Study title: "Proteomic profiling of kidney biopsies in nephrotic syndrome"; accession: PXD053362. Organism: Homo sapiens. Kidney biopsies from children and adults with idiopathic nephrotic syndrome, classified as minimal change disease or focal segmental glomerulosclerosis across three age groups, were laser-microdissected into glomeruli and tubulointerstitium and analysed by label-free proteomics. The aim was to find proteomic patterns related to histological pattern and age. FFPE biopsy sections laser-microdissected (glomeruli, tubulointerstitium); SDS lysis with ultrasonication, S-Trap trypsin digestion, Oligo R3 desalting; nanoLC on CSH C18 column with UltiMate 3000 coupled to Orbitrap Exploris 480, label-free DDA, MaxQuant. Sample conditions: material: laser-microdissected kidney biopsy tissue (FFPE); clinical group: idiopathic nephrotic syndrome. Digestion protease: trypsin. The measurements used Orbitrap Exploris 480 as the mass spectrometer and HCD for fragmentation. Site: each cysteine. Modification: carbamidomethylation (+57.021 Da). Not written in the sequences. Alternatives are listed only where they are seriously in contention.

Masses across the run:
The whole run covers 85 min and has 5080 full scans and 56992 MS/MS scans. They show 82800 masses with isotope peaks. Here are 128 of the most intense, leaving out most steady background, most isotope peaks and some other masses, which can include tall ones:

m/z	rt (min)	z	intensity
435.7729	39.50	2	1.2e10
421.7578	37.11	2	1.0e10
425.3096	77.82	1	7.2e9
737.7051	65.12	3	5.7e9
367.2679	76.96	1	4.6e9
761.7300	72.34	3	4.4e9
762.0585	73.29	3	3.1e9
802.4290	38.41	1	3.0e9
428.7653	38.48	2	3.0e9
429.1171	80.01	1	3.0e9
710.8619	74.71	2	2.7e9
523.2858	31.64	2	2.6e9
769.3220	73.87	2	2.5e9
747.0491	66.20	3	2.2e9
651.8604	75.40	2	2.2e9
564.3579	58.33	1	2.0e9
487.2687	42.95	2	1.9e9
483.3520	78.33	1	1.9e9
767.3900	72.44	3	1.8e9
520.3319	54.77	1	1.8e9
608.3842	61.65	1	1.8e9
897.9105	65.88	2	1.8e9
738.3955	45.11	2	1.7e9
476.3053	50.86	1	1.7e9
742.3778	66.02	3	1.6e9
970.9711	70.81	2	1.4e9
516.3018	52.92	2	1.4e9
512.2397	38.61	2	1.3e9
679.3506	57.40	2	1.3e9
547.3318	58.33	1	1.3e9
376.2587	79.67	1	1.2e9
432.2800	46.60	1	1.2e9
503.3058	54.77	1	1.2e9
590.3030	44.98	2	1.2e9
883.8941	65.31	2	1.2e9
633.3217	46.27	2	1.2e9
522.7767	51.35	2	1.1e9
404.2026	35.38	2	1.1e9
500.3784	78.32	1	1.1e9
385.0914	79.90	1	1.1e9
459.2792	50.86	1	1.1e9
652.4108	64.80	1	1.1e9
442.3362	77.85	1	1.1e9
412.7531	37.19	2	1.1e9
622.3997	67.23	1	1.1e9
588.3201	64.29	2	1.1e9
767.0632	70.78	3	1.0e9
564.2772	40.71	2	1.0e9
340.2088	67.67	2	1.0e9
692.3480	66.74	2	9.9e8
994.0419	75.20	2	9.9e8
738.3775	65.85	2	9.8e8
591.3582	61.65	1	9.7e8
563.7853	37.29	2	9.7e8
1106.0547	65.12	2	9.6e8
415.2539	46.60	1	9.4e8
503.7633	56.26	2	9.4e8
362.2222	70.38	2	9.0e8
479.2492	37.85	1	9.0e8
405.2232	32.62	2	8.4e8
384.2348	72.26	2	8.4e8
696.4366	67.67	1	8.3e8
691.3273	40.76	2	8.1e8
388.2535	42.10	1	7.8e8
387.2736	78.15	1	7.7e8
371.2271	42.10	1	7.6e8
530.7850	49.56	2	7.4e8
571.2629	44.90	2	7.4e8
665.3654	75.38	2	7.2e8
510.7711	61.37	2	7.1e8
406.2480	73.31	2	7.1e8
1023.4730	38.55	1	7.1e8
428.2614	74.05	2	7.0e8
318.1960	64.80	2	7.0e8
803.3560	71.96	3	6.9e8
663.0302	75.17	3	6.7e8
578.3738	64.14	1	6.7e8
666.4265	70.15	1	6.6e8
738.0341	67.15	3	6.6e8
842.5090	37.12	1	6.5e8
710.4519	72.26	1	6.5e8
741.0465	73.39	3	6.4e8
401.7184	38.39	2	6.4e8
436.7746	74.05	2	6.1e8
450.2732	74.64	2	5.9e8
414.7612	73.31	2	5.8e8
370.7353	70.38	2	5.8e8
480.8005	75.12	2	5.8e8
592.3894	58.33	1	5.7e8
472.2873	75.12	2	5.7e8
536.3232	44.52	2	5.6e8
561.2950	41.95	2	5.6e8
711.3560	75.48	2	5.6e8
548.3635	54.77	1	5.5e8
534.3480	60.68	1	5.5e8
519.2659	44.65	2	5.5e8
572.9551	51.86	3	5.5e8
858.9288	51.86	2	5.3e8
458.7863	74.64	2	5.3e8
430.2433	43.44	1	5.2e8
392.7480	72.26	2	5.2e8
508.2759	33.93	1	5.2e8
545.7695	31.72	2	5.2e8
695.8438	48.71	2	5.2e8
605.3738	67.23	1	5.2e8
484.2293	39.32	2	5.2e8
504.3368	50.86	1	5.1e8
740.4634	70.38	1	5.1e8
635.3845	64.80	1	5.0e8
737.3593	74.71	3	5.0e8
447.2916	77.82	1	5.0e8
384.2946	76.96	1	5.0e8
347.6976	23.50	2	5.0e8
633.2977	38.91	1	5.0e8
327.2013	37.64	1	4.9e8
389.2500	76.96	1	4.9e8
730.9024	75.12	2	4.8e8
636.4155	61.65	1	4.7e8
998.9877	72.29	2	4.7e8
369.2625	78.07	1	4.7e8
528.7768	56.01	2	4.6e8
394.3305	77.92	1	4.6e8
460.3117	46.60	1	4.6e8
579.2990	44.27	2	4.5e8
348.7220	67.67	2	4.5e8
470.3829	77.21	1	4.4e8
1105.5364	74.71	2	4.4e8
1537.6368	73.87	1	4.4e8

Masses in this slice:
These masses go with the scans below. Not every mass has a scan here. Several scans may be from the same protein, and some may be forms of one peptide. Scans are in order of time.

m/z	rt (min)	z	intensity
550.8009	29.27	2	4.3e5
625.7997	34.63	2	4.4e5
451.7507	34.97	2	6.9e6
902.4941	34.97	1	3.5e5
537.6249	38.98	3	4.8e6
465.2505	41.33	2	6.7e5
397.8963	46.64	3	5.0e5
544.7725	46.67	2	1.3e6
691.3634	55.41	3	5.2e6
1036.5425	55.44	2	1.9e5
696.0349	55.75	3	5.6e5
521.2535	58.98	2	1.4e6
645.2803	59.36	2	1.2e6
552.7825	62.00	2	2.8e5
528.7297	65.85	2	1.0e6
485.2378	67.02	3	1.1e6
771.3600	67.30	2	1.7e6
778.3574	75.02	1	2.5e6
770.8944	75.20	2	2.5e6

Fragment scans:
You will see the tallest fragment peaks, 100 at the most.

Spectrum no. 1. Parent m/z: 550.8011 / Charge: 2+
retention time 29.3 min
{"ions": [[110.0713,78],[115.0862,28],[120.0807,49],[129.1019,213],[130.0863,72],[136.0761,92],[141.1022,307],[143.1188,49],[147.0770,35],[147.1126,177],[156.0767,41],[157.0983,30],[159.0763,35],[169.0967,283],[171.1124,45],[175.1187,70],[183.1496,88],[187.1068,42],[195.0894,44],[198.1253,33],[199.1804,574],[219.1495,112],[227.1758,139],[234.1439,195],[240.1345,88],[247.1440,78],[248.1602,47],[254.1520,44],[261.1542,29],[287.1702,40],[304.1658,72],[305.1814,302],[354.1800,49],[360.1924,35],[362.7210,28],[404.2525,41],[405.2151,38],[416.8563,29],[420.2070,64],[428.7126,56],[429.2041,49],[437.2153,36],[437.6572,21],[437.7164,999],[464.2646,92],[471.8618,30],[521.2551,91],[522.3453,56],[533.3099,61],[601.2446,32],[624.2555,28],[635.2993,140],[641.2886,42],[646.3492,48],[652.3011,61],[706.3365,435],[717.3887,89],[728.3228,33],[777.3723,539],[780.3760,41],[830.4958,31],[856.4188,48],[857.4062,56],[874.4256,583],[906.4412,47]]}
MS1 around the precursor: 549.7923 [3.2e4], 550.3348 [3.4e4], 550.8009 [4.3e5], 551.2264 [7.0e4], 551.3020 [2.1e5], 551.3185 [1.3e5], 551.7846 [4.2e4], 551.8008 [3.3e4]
Proposed sequence: LIPAANTGESK, probability 99%
Protein: 14-3-3 protein epsilon (YWHAE, P62258)
What each peak is:
y9^2: 437.72
y9: 874.43
a2: 199.18
y8: 777.37
y7: 706.34
int. PA-CO: 141.10
int. PA: 169.10
y1-H2O: 129.10
y2: 234.14
y1: 147.11
y6: 635.30
b2: 227.18
y5: 521.26
int. PAA: 240.13
y1-NH3: 130.09
y4: 420.21
y9-NH3: 857.41
y9-H2O^2: 428.71
y9-NH3^2: 429.20
y9-H2O: 856.42
int. TG: 159.08

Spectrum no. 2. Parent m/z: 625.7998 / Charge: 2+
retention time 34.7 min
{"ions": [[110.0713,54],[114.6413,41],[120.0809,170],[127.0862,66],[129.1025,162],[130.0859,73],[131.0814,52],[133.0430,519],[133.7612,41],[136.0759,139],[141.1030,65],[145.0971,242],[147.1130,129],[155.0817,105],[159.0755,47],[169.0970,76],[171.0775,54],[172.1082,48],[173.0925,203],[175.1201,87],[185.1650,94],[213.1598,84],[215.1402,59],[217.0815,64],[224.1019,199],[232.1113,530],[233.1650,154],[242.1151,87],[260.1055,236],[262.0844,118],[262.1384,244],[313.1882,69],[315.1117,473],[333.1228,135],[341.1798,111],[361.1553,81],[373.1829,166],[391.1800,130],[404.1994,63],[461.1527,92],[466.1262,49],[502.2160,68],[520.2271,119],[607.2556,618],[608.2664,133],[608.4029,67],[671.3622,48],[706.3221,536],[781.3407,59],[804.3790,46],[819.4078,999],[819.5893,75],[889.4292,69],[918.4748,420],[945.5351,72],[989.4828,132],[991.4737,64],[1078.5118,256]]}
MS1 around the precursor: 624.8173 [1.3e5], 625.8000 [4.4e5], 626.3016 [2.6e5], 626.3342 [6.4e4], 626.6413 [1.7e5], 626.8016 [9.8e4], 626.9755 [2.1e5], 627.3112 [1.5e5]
Proposed sequence: ATCVLVSEEDK, probability 99%
Protein: Fructose-1,6-bisphosphatase 1 (FBP1, P09467)
What each peak is:
y7: 819.41
y5: 607.26
y6: 706.32
int. CV-CO: 232.11
imm(C(cam)): 133.04
b3-H2O: 315.11
y8: 918.47
y9: 1078.51
y2: 262.14
a2: 145.10
int. CV: 260.11
b2: 173.09
y1-H2O: 129.10
b3: 333.12
y3: 391.18
y1: 147.11
y4: 520.23
int. TC: 262.08
b2-H2O: 155.08
int. VL-CO: 185.17
int. SEED: 461.15
int. VL: 213.16
int. TCV: 361.16
y1-NH3: 130.09
y4-H2O: 502.22
int. SE: 217.08

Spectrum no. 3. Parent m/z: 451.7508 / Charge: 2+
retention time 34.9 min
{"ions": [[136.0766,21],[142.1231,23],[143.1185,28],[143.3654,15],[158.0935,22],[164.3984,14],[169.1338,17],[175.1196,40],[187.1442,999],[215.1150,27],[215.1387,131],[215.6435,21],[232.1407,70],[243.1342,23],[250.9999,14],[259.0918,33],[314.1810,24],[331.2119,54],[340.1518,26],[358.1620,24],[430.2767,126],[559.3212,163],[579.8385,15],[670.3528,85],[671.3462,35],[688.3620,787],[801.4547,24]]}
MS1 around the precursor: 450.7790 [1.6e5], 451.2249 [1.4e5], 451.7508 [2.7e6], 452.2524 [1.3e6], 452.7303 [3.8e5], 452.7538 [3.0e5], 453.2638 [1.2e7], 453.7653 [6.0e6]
Proposed sequence: TIEEVVGR, probability 99%
Protein: Aldehyde dehydrogenase, mitochondrial (ALDH2, P05091)
What each peak is:
a2: 187.14
y6: 688.36
y5: 559.32
b2: 215.14
y4: 430.28
y6-H2O: 670.35
y2: 232.14
y3: 331.21
y1: 175.12
y6-NH3: 671.35
int. EE: 259.09
y2-NH3: 215.12
int. EEV-H2O: 340.15
int. EEV: 358.16
y7: 801.45
y3-NH3: 314.18
int. IE: 243.13
y1-NH3: 158.09
y4^2: 215.64

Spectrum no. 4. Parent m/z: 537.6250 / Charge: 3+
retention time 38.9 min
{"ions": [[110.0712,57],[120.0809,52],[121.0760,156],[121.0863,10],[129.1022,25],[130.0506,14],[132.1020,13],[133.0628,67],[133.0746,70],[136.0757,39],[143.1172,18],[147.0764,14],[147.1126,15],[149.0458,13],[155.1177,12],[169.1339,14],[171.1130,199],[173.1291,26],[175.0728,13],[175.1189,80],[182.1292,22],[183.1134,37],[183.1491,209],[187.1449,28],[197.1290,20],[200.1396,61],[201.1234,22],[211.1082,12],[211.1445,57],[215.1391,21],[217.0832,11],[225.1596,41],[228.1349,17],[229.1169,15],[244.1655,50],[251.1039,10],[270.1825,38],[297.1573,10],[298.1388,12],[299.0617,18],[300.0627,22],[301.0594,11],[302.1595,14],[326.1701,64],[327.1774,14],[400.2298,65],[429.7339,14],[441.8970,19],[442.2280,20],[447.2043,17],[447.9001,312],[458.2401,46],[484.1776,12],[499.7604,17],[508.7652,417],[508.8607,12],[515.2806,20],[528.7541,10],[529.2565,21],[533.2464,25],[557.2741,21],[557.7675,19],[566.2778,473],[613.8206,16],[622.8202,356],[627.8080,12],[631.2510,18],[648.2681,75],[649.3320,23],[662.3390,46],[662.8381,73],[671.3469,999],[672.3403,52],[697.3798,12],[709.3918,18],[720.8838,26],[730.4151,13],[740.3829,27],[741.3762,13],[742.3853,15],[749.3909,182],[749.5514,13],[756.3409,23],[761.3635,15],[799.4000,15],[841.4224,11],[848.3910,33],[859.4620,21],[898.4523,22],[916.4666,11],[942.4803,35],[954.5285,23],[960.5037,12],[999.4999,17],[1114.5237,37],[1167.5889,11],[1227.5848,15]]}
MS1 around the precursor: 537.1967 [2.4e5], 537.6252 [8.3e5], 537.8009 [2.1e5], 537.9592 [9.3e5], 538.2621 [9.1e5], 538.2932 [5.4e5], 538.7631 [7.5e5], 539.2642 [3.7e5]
Proposed sequence: IGVPLDTGTSNRPGAR, probability 99%
Protein: Guanidino acid hydrolase, mitochondrial (AGMAT, Q9BSE5)
What each peak is:
y13^2: 671.35
y11^2: 566.28
y10^2: 508.77
y12^2: 622.82
y13^3: 447.90
int. PL-CO: 183.15
b2: 171.11
y15^2: 749.39
y1: 175.12
y13-NH3^2: 662.84
y4: 400.23
int. PLD: 326.17
int. PL: 211.14
y9^2: 458.24
y13-H2O^2: 662.34
b3: 270.18
y11-NH3: 1114.52
y7-NH3: 740.38
y14^2: 720.88
int. LD-CO: 201.12
y9-NH3: 898.45
y11-H2O^2: 557.27
int. VP: 197.13
y11-NH3^2: 557.77
a2: 143.12
y10-NH3: 999.50
y10-H2O^2: 499.76
y12-H2O^2: 613.82
int. LD: 229.12
y8^2: 429.73
y6-NH3^2: 327.18
int. VP-CO: 169.13
int. DT: 217.08
y8-NH3: 841.42

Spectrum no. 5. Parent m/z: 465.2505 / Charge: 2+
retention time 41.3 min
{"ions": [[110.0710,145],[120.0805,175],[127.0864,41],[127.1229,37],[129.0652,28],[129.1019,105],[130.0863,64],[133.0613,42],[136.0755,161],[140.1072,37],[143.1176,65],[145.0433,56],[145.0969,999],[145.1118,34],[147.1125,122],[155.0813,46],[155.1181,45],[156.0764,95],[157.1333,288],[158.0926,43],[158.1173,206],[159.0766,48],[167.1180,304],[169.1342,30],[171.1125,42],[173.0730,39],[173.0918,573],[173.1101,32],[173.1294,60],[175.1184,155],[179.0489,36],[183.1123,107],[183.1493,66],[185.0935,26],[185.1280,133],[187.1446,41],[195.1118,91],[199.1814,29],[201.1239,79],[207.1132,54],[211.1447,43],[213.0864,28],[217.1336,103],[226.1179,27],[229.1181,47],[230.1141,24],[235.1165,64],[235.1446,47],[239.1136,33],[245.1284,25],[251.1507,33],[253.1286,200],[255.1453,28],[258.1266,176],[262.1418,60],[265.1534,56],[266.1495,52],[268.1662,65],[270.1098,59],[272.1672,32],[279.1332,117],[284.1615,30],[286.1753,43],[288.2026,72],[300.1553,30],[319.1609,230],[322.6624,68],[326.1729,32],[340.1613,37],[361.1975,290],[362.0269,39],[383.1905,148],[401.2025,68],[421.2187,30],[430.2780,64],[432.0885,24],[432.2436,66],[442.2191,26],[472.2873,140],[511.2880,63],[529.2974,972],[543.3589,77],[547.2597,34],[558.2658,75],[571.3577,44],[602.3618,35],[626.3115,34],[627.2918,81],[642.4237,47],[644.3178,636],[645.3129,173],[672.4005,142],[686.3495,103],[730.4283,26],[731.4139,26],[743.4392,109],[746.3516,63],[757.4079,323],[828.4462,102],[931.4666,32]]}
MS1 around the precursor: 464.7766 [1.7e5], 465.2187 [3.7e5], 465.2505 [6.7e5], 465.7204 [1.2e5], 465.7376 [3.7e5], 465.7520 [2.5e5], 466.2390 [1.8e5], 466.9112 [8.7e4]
Proposed sequence: TALDPLGDK, probability 99%
Protein: Disabled homolog 2 (DAB2, P98082)
What each peak is:
a2: 145.10
y5: 529.30
y6: 644.32
b2: 173.09
y7: 757.41
int. AL-CO: 157.13
y3: 319.16
b4-H2O: 383.19
int. AL: 185.13
y1: 147.11
y1-H2O: 129.10
y8: 828.45
y6-NH3: 627.29
int. LD-CO: 201.12
b4: 401.20
y6^2: 322.66
int. PL-CO: 183.15
y4: 432.24
int. LG-CO: 143.12
b3-H2O: 268.17
y1-NH3: 130.09
y5-H2O: 511.29
y2: 262.14
y5^2: 265.15
int. LD: 229.12
b2-H2O: 155.08
b3: 286.18
int. PL: 211.14
int. LG: 171.11
y6-H2O: 626.31
int. LDP: 326.17
int. ALD: 300.16
int. DP: 213.09
int. DP-CO: 185.09

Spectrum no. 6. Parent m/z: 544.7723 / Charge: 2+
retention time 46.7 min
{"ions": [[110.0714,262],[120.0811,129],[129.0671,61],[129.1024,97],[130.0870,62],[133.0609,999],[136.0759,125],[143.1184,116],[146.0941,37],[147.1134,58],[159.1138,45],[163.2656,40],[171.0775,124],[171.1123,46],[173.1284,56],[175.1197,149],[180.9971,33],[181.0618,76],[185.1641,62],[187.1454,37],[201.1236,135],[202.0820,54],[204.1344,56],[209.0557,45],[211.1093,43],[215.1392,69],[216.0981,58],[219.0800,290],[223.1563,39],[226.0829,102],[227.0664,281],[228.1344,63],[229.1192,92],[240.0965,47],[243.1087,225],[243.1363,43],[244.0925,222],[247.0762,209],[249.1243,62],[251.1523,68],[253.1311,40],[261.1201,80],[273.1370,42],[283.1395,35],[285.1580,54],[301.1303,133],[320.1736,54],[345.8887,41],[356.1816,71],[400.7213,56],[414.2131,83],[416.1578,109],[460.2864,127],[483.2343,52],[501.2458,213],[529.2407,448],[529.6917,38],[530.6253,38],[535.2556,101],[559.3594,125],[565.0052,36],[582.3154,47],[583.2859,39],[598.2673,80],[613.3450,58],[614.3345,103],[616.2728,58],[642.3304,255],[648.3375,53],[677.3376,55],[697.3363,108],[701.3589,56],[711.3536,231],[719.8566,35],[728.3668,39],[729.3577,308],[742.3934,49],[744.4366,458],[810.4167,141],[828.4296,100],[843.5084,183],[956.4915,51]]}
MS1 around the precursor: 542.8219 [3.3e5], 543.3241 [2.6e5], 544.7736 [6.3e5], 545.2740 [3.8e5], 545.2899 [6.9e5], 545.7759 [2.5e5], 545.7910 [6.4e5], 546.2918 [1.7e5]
Proposed sequence: LDYHISVQN, probability 99%
Protein: ATP synthase peripheral stalk subunit b, mitochondrial (ATP5PB, P24539)
What each peak is:
y1: 133.06
b4: 529.24
b6: 729.36
imm(H): 110.07
b5: 642.33
b6-H2O: 711.35
y2-H2O: 243.11
y2-NH3: 244.09
a4: 501.25
b7-H2O: 810.42
a2: 201.12
imm(Y): 136.08
int. DYH: 416.16
a5: 614.33
b7: 828.43
b2: 229.12
int. YHI: 414.21
y2: 261.12
b6-H2O^2: 356.18
a6: 701.36
b8: 956.49
b2-H2O: 211.11

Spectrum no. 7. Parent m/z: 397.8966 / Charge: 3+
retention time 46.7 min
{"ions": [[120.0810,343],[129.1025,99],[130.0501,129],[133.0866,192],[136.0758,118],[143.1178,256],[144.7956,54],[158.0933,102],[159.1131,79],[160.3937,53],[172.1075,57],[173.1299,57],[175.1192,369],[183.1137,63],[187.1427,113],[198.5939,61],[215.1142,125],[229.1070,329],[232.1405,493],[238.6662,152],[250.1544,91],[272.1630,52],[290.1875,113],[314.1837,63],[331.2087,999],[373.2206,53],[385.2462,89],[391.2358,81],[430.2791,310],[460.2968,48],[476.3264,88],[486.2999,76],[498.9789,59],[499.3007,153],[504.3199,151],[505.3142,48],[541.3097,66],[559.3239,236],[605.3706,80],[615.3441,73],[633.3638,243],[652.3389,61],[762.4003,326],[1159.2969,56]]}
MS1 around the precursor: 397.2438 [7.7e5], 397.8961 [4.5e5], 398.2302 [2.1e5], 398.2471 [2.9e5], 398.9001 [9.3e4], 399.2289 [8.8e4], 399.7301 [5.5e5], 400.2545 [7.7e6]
Relative to scan 3, this peptide measures about 289.18 Da heavier. Shared peaks include scan 3's y1, y2, y3, y4 and y5. Moved by the same mass: that scan's b2 to 504.32 (b4 here).
Proposed sequence: FK[+14.0157]TIEEVVGR, probability 85% or none of these, probability 15%
Protein: Aldehyde dehydrogenase, mitochondrial (ALDH2, P05091)
What each peak is:
y3: 331.21
y2: 232.14
y1: 175.12
imm(F): 120.08
b6: 762.40
y4: 430.28
b5: 633.36
y5: 559.32
b4: 504.32
y2-NH3: 215.11
b2: 290.19
y1-NH3: 158.09
a4: 476.33
b3: 391.24
a5: 605.37
y5-H2O: 541.31
y3-NH3: 314.18
b3-H2O: 373.22

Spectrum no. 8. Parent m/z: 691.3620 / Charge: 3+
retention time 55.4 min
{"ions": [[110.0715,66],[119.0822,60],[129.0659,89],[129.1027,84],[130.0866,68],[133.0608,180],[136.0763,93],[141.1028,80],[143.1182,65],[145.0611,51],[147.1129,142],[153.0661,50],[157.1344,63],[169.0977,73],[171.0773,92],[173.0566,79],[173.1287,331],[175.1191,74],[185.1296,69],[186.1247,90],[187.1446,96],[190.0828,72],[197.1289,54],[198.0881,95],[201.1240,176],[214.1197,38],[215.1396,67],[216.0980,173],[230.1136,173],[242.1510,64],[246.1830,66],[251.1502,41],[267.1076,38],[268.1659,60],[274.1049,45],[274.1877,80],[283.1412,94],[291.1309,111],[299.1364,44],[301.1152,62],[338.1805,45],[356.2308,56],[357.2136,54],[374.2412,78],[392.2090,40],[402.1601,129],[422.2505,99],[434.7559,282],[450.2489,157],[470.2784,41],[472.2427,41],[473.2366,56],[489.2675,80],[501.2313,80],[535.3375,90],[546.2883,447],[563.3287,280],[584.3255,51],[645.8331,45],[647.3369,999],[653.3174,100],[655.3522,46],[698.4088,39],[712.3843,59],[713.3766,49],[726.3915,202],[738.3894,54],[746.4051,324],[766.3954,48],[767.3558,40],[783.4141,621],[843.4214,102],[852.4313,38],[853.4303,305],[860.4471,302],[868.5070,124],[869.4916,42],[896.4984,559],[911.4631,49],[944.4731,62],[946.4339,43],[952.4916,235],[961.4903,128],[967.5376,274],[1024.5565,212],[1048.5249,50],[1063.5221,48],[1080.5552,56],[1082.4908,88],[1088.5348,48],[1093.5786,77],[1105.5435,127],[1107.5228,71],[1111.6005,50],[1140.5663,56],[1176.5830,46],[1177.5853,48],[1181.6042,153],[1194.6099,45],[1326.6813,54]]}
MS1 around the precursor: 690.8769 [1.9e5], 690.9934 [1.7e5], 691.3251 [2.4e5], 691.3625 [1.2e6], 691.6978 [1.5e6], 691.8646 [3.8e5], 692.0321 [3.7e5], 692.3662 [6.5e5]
Proposed sequence: AGIAHLYGIAGSTNVTGDQVK, probability 99%
Protein: Fructose-1,6-bisphosphatase 1 (FBP1, P09467)
What each peak is:
y6: 647.34
b8: 783.41
b9: 896.50
y5: 546.29
int. VT-CO: 173.13
y7: 746.41
y8: 860.45
b6: 563.33
b10: 967.54
b11: 1024.56
b7: 726.39
int. VT: 201.12
int. TN: 216.10
b5: 450.25
y1: 147.11
int. TGDQ: 402.16
y9: 961.49
y11: 1105.54
a9: 868.51
y8-NH3: 843.42
a5: 422.25
int. TN-H2O: 198.09
imm(Y): 136.08
int. NV-CO: 186.12
a6: 535.34
b2: 129.07
y1-H2O: 129.10
y4: 489.27
int. GD: 173.06
y3: 374.24
b12-H2O: 1093.58
int. IA: 185.13
y1-NH3: 130.09
y2: 246.18
imm(H): 110.07
b3: 242.15
int. IA-CO: 157.13
y9-NH3: 944.47
int. GDQ: 301.12
y3-H2O: 356.23
b14: 1326.68
y3-NH3: 357.21
int. GS: 145.06
y10: 1048.52
b12: 1111.60
b15^2: 713.38
y12+i: 1177.59
y11-NH3: 1088.53
y12: 1176.58
int. TGD: 274.10
y4-NH3: 472.24
int. HL: 251.15
b8^2: 392.21
int. NV: 214.12

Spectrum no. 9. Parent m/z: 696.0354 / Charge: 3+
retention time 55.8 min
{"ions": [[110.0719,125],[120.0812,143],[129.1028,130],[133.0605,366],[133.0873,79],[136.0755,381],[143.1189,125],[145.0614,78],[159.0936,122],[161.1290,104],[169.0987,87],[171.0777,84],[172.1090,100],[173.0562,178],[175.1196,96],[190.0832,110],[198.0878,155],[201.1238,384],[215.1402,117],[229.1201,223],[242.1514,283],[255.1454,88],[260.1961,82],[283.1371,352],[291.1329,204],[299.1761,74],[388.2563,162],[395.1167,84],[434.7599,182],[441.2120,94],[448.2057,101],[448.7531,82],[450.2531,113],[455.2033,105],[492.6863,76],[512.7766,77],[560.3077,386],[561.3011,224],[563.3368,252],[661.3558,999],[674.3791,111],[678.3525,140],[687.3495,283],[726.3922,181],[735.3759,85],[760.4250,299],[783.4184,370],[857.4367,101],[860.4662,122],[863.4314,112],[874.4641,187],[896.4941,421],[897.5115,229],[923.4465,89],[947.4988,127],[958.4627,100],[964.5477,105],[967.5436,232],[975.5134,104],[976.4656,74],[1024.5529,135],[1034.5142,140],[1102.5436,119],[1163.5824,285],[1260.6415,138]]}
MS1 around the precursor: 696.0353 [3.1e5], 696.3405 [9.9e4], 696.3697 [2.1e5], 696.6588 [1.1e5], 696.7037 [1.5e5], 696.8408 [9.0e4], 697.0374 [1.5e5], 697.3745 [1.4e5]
Proposed sequence: no reliable match

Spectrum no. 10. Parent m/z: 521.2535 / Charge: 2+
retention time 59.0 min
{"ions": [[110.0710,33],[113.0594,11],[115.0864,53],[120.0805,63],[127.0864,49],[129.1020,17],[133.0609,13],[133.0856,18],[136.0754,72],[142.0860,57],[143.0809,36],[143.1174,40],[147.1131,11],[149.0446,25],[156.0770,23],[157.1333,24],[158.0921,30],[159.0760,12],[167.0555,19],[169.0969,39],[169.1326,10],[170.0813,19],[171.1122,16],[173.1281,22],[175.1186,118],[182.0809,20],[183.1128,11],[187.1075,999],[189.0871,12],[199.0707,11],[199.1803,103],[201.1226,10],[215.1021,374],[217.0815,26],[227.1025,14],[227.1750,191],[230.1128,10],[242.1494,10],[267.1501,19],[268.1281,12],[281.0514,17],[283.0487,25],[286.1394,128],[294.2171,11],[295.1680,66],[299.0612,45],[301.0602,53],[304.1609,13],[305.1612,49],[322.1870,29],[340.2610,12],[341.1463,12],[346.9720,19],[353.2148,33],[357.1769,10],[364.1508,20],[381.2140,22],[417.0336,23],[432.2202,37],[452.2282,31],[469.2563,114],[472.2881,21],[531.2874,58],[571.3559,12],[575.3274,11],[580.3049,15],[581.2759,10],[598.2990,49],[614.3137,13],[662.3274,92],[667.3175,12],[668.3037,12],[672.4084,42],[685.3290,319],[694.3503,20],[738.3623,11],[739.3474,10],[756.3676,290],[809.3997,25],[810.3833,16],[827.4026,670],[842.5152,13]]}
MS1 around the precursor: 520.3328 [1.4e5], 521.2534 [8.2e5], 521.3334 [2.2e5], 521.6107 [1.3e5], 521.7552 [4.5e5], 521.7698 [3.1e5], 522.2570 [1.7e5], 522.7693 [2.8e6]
Proposed sequence: DVAASEFFR, probability 99%
Protein: Alpha-enolase (ENO1, P06733)
What each peak is:
a2: 187.11
y7: 827.40
b2: 215.10
y5: 685.33
y6: 756.37
b3: 286.14
y1: 175.12
y3: 469.26
imm(F): 120.08
int. AA-CO: 115.09
y4: 598.30
y2-NH3: 305.16
int. VA-CO: 143.12
int. AA: 143.08
y3-NH3: 452.23
y1-NH3: 158.09
y2: 322.19
int. SE: 217.08
y7-H2O: 809.40
int. SEF: 364.15
y7-NH3: 810.38
int. VA: 171.11
int. AS: 159.08
b3-H2O: 268.13
int. SE-CO: 189.09
y5-H2O: 667.32
y5-NH3: 668.30
int. SE-H2O: 199.07
y6-H2O: 738.36
y6-NH3: 739.35
b4: 357.18
int. VAA: 242.15
int. AAS: 230.11
y4-NH3: 581.28

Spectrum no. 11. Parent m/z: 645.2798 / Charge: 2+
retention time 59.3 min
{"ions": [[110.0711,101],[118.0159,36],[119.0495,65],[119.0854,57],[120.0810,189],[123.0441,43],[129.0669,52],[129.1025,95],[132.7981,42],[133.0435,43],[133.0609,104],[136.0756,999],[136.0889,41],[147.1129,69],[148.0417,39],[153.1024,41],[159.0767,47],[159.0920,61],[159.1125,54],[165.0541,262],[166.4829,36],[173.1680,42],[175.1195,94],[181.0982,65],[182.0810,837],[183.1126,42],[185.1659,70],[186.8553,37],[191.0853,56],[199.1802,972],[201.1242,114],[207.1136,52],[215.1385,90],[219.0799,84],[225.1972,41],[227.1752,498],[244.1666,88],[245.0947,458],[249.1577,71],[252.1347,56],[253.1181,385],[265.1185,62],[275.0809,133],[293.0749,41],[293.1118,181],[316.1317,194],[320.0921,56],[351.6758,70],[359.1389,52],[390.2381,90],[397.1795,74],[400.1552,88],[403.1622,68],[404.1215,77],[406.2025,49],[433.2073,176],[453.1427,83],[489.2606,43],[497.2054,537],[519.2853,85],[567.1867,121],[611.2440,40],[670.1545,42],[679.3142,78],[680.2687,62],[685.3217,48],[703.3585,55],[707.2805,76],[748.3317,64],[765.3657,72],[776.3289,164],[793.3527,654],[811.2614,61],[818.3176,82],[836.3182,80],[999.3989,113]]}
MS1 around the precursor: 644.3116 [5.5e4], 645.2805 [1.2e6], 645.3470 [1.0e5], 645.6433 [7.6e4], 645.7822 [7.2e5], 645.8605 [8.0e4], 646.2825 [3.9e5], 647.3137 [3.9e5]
Proposed sequence: LLYECNPM[+15.9949]AY, probability 85% or LLYECNP[+15.9949]MAY, probability 15%
Localization is not certain.
Protein: Fructose-1,6-bisphosphatase 1 (FBP1, P09467)
What each peak is for the leading candidate:
imm(Y): 136.08
a2: 199.18
y1: 182.08
b6: 793.35
y4: 497.21
b2: 227.18
int. PM[+15.9949]: 245.09
y2: 253.12
int. PM[+15.9949]A: 316.13
int. YE: 293.11
y4-CH4SO: 433.21
b6-NH3: 776.33
int. CN: 275.08
int. YECN: 567.19
b3: 390.24
y3: 400.16
b4: 519.29
int. M[+15.9949]A: 219.08
int. YEC: 453.14
y7-CH4SO: 836.32
b5: 679.31
int. ECN: 404.12
y6-CH4SO: 707.28
int. YE-CO: 265.12
int. M[+15.9949]A-CO: 191.09
int. NPM[+15.9949]: 359.14
imm(C(cam)): 133.04
y5: 611.24

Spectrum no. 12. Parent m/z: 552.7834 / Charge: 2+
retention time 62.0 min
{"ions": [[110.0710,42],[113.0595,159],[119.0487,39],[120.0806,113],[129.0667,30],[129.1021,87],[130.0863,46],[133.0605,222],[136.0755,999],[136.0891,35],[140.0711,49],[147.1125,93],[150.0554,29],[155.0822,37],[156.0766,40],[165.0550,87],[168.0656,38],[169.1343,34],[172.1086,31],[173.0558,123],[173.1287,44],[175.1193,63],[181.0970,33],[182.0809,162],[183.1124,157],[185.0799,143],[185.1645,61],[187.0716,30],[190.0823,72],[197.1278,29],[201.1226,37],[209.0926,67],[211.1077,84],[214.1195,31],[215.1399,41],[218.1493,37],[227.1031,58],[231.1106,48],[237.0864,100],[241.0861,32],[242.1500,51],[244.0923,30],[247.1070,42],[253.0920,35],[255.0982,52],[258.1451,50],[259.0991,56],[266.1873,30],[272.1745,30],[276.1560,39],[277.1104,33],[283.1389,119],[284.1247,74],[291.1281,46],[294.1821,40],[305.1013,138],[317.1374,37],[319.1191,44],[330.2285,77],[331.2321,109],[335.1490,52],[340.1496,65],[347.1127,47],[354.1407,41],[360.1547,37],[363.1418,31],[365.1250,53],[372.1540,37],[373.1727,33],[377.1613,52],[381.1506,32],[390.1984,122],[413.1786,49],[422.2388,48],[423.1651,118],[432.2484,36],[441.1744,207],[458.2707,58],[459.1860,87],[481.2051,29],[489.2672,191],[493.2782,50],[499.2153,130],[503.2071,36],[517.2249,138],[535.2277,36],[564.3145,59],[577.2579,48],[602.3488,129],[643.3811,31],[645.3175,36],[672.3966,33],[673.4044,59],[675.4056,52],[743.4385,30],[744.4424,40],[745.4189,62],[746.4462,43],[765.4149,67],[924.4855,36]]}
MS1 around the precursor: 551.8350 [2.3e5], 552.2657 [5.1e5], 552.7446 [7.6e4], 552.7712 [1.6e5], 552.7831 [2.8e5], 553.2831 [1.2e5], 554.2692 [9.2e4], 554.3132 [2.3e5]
Proposed sequence: [-17.0265]-QVEYLVNEK, probability 99%
Protein: Aspartate aminotransferase, cytoplasmic (GOT1, P17174)
What each peak is:
imm(Y): 136.08
y4: 489.27
a2: 183.11
y5: 602.35
y3: 390.20
y1: 147.11
y1-H2O: 129.10
b2: 211.11
y6: 765.41
b3: 340.15
y2-H2O: 258.15
y1-NH3: 130.09
y2: 276.16
b4: 503.21
y3-NH3: 373.17

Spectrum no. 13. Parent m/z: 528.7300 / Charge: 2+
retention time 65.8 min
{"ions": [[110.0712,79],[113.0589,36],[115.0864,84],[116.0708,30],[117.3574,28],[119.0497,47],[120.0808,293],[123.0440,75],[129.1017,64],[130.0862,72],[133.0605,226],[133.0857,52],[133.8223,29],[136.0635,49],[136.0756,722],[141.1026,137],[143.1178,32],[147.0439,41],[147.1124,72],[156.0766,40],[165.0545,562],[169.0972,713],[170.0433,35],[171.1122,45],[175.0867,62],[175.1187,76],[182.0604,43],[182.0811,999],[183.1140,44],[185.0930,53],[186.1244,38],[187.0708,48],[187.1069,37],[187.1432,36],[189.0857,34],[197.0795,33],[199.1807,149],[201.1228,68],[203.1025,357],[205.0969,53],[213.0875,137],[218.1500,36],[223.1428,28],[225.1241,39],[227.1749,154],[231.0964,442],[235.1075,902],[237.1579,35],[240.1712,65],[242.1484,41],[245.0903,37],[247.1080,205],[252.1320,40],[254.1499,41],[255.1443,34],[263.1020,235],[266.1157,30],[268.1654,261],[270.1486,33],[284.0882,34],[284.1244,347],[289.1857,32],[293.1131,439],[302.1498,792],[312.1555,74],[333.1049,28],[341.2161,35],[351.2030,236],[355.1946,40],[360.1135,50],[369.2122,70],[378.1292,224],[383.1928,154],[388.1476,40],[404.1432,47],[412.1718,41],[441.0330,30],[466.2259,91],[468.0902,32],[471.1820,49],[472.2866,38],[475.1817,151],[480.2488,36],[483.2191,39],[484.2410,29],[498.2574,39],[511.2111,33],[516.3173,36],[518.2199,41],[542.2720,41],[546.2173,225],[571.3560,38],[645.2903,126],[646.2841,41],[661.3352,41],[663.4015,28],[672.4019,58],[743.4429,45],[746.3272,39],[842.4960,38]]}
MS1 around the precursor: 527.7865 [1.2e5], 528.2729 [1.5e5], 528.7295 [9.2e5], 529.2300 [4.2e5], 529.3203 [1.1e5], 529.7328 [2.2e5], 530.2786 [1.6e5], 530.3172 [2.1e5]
Proposed sequence: DFDPAVTEY, probability 99%
Protein: Fructose-1,6-bisphosphatase 1 (FBP1, P09467)
What each peak is:
y1: 182.08
a2: 235.11
imm(Y): 136.08
y2-H2O: 293.11
int. DPA: 284.12
imm(F): 120.08
int. PAV: 268.17
b2: 263.10
b5: 546.22
b3: 378.13
int. DPAV: 383.19
b4: 475.18
b6: 645.29
int. PAVT: 369.21
y3: 412.17
a5: 518.22
int. PAVTE: 498.26
b7: 746.33
b2-H2O: 245.09

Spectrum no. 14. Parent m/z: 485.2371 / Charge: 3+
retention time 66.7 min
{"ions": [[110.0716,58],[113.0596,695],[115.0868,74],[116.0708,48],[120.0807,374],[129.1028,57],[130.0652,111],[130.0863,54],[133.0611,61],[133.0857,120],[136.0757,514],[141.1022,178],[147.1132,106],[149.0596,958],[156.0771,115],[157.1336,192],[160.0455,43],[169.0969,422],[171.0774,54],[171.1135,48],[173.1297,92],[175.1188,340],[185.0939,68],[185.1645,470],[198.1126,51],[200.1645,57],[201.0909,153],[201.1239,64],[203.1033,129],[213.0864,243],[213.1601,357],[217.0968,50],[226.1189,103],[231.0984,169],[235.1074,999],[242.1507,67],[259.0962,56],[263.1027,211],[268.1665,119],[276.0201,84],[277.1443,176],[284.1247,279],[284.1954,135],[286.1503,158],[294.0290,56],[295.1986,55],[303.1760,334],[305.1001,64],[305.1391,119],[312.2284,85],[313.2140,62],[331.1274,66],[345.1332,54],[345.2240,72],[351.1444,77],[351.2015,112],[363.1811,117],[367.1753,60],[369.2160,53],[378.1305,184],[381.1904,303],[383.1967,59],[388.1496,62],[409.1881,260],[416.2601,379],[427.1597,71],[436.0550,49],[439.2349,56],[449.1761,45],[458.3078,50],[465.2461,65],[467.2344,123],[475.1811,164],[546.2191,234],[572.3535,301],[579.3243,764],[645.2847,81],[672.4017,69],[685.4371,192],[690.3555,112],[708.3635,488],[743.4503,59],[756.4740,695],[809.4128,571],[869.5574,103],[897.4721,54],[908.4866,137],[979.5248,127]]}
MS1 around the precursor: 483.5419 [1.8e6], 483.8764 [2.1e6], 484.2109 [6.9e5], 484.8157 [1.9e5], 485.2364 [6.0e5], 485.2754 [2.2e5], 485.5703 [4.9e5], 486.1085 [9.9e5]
Relative to scan 13, the neutral mass is about 397.24 Da heavier. Recurring here: that scan's b2, b3, b4, b5 and b6. Shifted by that mass: scan 13's y1 to 579.32 (y4 here), y3 to 809.41 (y6 here).
Proposed sequence: DFDPAVTEYIQR, probability 99%
Protein: Fructose-1,6-bisphosphatase 1 (FBP1, P09467)
What each peak is:
a2: 235.11
y4: 579.32
y6: 809.41
imm(Y): 136.08
y5: 708.36
y3: 416.26
imm(F): 120.08
y1: 175.12
y2: 303.18
int. DPA: 284.12
b5: 546.22
b2: 263.10
b3: 378.13
b4: 475.18
y2-NH3: 286.15
y7: 908.49
y8: 979.52
int. PAV: 268.17
y5-H2O: 690.36
b6: 645.28
int. PAVT: 369.22
Probably co-isolated: VLAINILGR/2 at m/z 484.82, with b2 213.16, b3 284.20, y3 345.22, y4 458.31, y5 572.35, y6 685.44, y7 756.47, y8 869.56

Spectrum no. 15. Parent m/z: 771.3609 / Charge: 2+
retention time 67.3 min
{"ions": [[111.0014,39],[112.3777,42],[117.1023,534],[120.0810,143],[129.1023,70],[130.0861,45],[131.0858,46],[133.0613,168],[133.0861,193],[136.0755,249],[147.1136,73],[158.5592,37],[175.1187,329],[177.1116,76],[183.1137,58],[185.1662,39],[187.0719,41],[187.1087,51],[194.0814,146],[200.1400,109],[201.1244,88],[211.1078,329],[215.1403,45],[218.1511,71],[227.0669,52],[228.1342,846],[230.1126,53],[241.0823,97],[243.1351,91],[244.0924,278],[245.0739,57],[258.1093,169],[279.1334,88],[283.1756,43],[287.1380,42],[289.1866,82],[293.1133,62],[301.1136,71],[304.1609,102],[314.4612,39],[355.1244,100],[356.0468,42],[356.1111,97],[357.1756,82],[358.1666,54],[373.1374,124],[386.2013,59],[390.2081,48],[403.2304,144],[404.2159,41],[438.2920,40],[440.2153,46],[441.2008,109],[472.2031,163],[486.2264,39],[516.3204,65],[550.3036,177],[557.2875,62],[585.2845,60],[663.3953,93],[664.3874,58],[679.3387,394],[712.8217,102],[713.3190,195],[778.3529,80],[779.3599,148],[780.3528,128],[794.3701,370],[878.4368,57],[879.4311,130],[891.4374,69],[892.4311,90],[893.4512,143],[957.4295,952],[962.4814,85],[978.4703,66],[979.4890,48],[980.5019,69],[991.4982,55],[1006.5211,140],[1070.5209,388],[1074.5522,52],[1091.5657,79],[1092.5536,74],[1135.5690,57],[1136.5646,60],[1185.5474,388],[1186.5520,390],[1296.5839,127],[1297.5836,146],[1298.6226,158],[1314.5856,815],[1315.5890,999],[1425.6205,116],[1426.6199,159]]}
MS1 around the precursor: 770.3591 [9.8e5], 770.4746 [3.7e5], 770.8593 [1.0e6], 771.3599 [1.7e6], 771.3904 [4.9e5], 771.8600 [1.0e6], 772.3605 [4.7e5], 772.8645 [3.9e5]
Proposed sequence: VQEDIYDEFVER, probability 99%
Protein: Aldehyde dehydrogenase, mitochondrial (ALDH2, P05091)
What each peak is:
y10+i: 1315.59
y7: 957.43
b2: 228.13
y10: 1314.59
y5: 679.34
y9+i: 1186.55
y8: 1070.52
y9: 1185.55
y6: 794.37
y1: 175.12
b2-NH3: 211.11
imm(Y): 136.08
y11-NH3^2: 713.32
y4: 550.30
int. QE: 258.11
b4: 472.20
y11-NH3+i: 1426.62
y10-H2O+i: 1297.58
y3: 403.23
imm(F): 120.08
y10-H2O: 1296.58
int. QED: 373.14
y11-NH3: 1425.62
a2: 200.14
y2: 304.16
y11-H2O^2: 712.82
int. QED-H2O: 355.12
b3: 357.18
b5: 585.28
y3-NH3: 386.20
int. QE-CO: 230.11
y2-NH3: 287.14

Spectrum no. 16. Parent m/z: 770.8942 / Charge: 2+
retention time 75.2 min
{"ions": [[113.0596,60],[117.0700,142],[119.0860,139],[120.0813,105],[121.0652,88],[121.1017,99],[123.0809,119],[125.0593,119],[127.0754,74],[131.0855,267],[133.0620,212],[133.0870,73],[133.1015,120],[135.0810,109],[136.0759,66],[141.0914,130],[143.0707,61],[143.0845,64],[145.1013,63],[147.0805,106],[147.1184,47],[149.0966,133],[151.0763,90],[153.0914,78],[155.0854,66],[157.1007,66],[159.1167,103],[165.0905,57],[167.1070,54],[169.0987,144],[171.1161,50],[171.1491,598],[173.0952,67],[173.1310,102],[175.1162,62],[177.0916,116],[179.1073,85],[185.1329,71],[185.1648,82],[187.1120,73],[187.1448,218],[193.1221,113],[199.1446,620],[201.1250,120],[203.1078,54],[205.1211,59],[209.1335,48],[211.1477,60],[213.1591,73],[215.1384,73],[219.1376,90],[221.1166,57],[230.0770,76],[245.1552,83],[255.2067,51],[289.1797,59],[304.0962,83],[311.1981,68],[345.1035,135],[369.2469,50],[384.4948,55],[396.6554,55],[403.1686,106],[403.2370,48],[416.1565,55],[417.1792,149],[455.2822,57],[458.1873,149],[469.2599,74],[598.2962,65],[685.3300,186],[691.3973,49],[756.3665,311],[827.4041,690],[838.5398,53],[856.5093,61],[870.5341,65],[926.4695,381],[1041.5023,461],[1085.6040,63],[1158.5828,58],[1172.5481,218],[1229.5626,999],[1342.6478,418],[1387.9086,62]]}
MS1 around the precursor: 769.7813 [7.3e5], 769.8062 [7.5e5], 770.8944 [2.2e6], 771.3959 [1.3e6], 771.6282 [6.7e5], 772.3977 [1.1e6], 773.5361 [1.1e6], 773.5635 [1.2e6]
Against scan 10, the neutral mass is about 499.28 Da heavier. Recurring here: scan 10's y1, y3, y4, y5, y6 and y7.
Proposed sequence: VVIGMDVAASEFFR, probability 99%
Protein: Alpha-enolase (ENO1, P06733)
What each peak is:
y11: 1229.56
y7: 827.40
b2: 199.14
a2: 171.15
y9: 1041.50
y12: 1342.65
y8: 926.47
y6: 756.37
y10: 1172.55
y5: 685.33
int. IGMD: 417.18
imm(F): 120.08
int. GMD: 304.10
int. VI-CO: 185.16
y3: 469.26
int. VI: 213.16
y4: 598.30
y1: 175.12
b4: 369.25

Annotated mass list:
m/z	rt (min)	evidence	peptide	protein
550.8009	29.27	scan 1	LIPAANTGESK	YWHAE
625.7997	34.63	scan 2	ATCVLVSEEDK	FBP1
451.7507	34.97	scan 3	TIEEVVGR	ALDH2
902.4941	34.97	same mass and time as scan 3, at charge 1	TIEEVVGR	ALDH2
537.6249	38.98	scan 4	IGVPLDTGTSNRPGAR	AGMAT
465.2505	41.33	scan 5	TALDPLGDK	DAB2
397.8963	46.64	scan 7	FK[+14.0157]TIEEVVGR	ALDH2
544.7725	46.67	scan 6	LDYHISVQN	ATP5PB
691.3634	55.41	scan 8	AGIAHLYGIAGSTNVTGDQVK	FBP1
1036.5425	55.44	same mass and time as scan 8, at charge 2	AGIAHLYGIAGSTNVTGDQVK	FBP1
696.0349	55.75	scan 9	no label	-
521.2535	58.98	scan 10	DVAASEFFR	ENO1
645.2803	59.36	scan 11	LLYECNPM[+15.9949]AY (site uncertain)	FBP1
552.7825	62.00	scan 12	[-17.0265]-QVEYLVNEK	GOT1
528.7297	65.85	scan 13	DFDPAVTEY	FBP1
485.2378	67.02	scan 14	DFDPAVTEYIQR	FBP1
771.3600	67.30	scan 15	VQEDIYDEFVER	ALDH2
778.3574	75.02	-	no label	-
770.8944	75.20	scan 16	VVIGMDVAASEFFR	ENO1

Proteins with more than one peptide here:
- Scans 2, 8, 11, 13 and 14: 5 peptides of Fructose-1,6-bisphosphatase 1 (FBP1, P09467). These scans cover residues 52-72, 91-101, 219-230 and 278-287 of its 338 residues.
- Scans 3, 7 and 15: 3 peptides of Aldehyde dehydrogenase, mitochondrial (ALDH2, P05091). These scans cover residues 327-338 and 427-436 of its 517 residues.
- Scans 10 and 16: 2 peptides of Alpha-enolase (ENO1, P06733). These scans cover residues 240-253 of its 434 residues.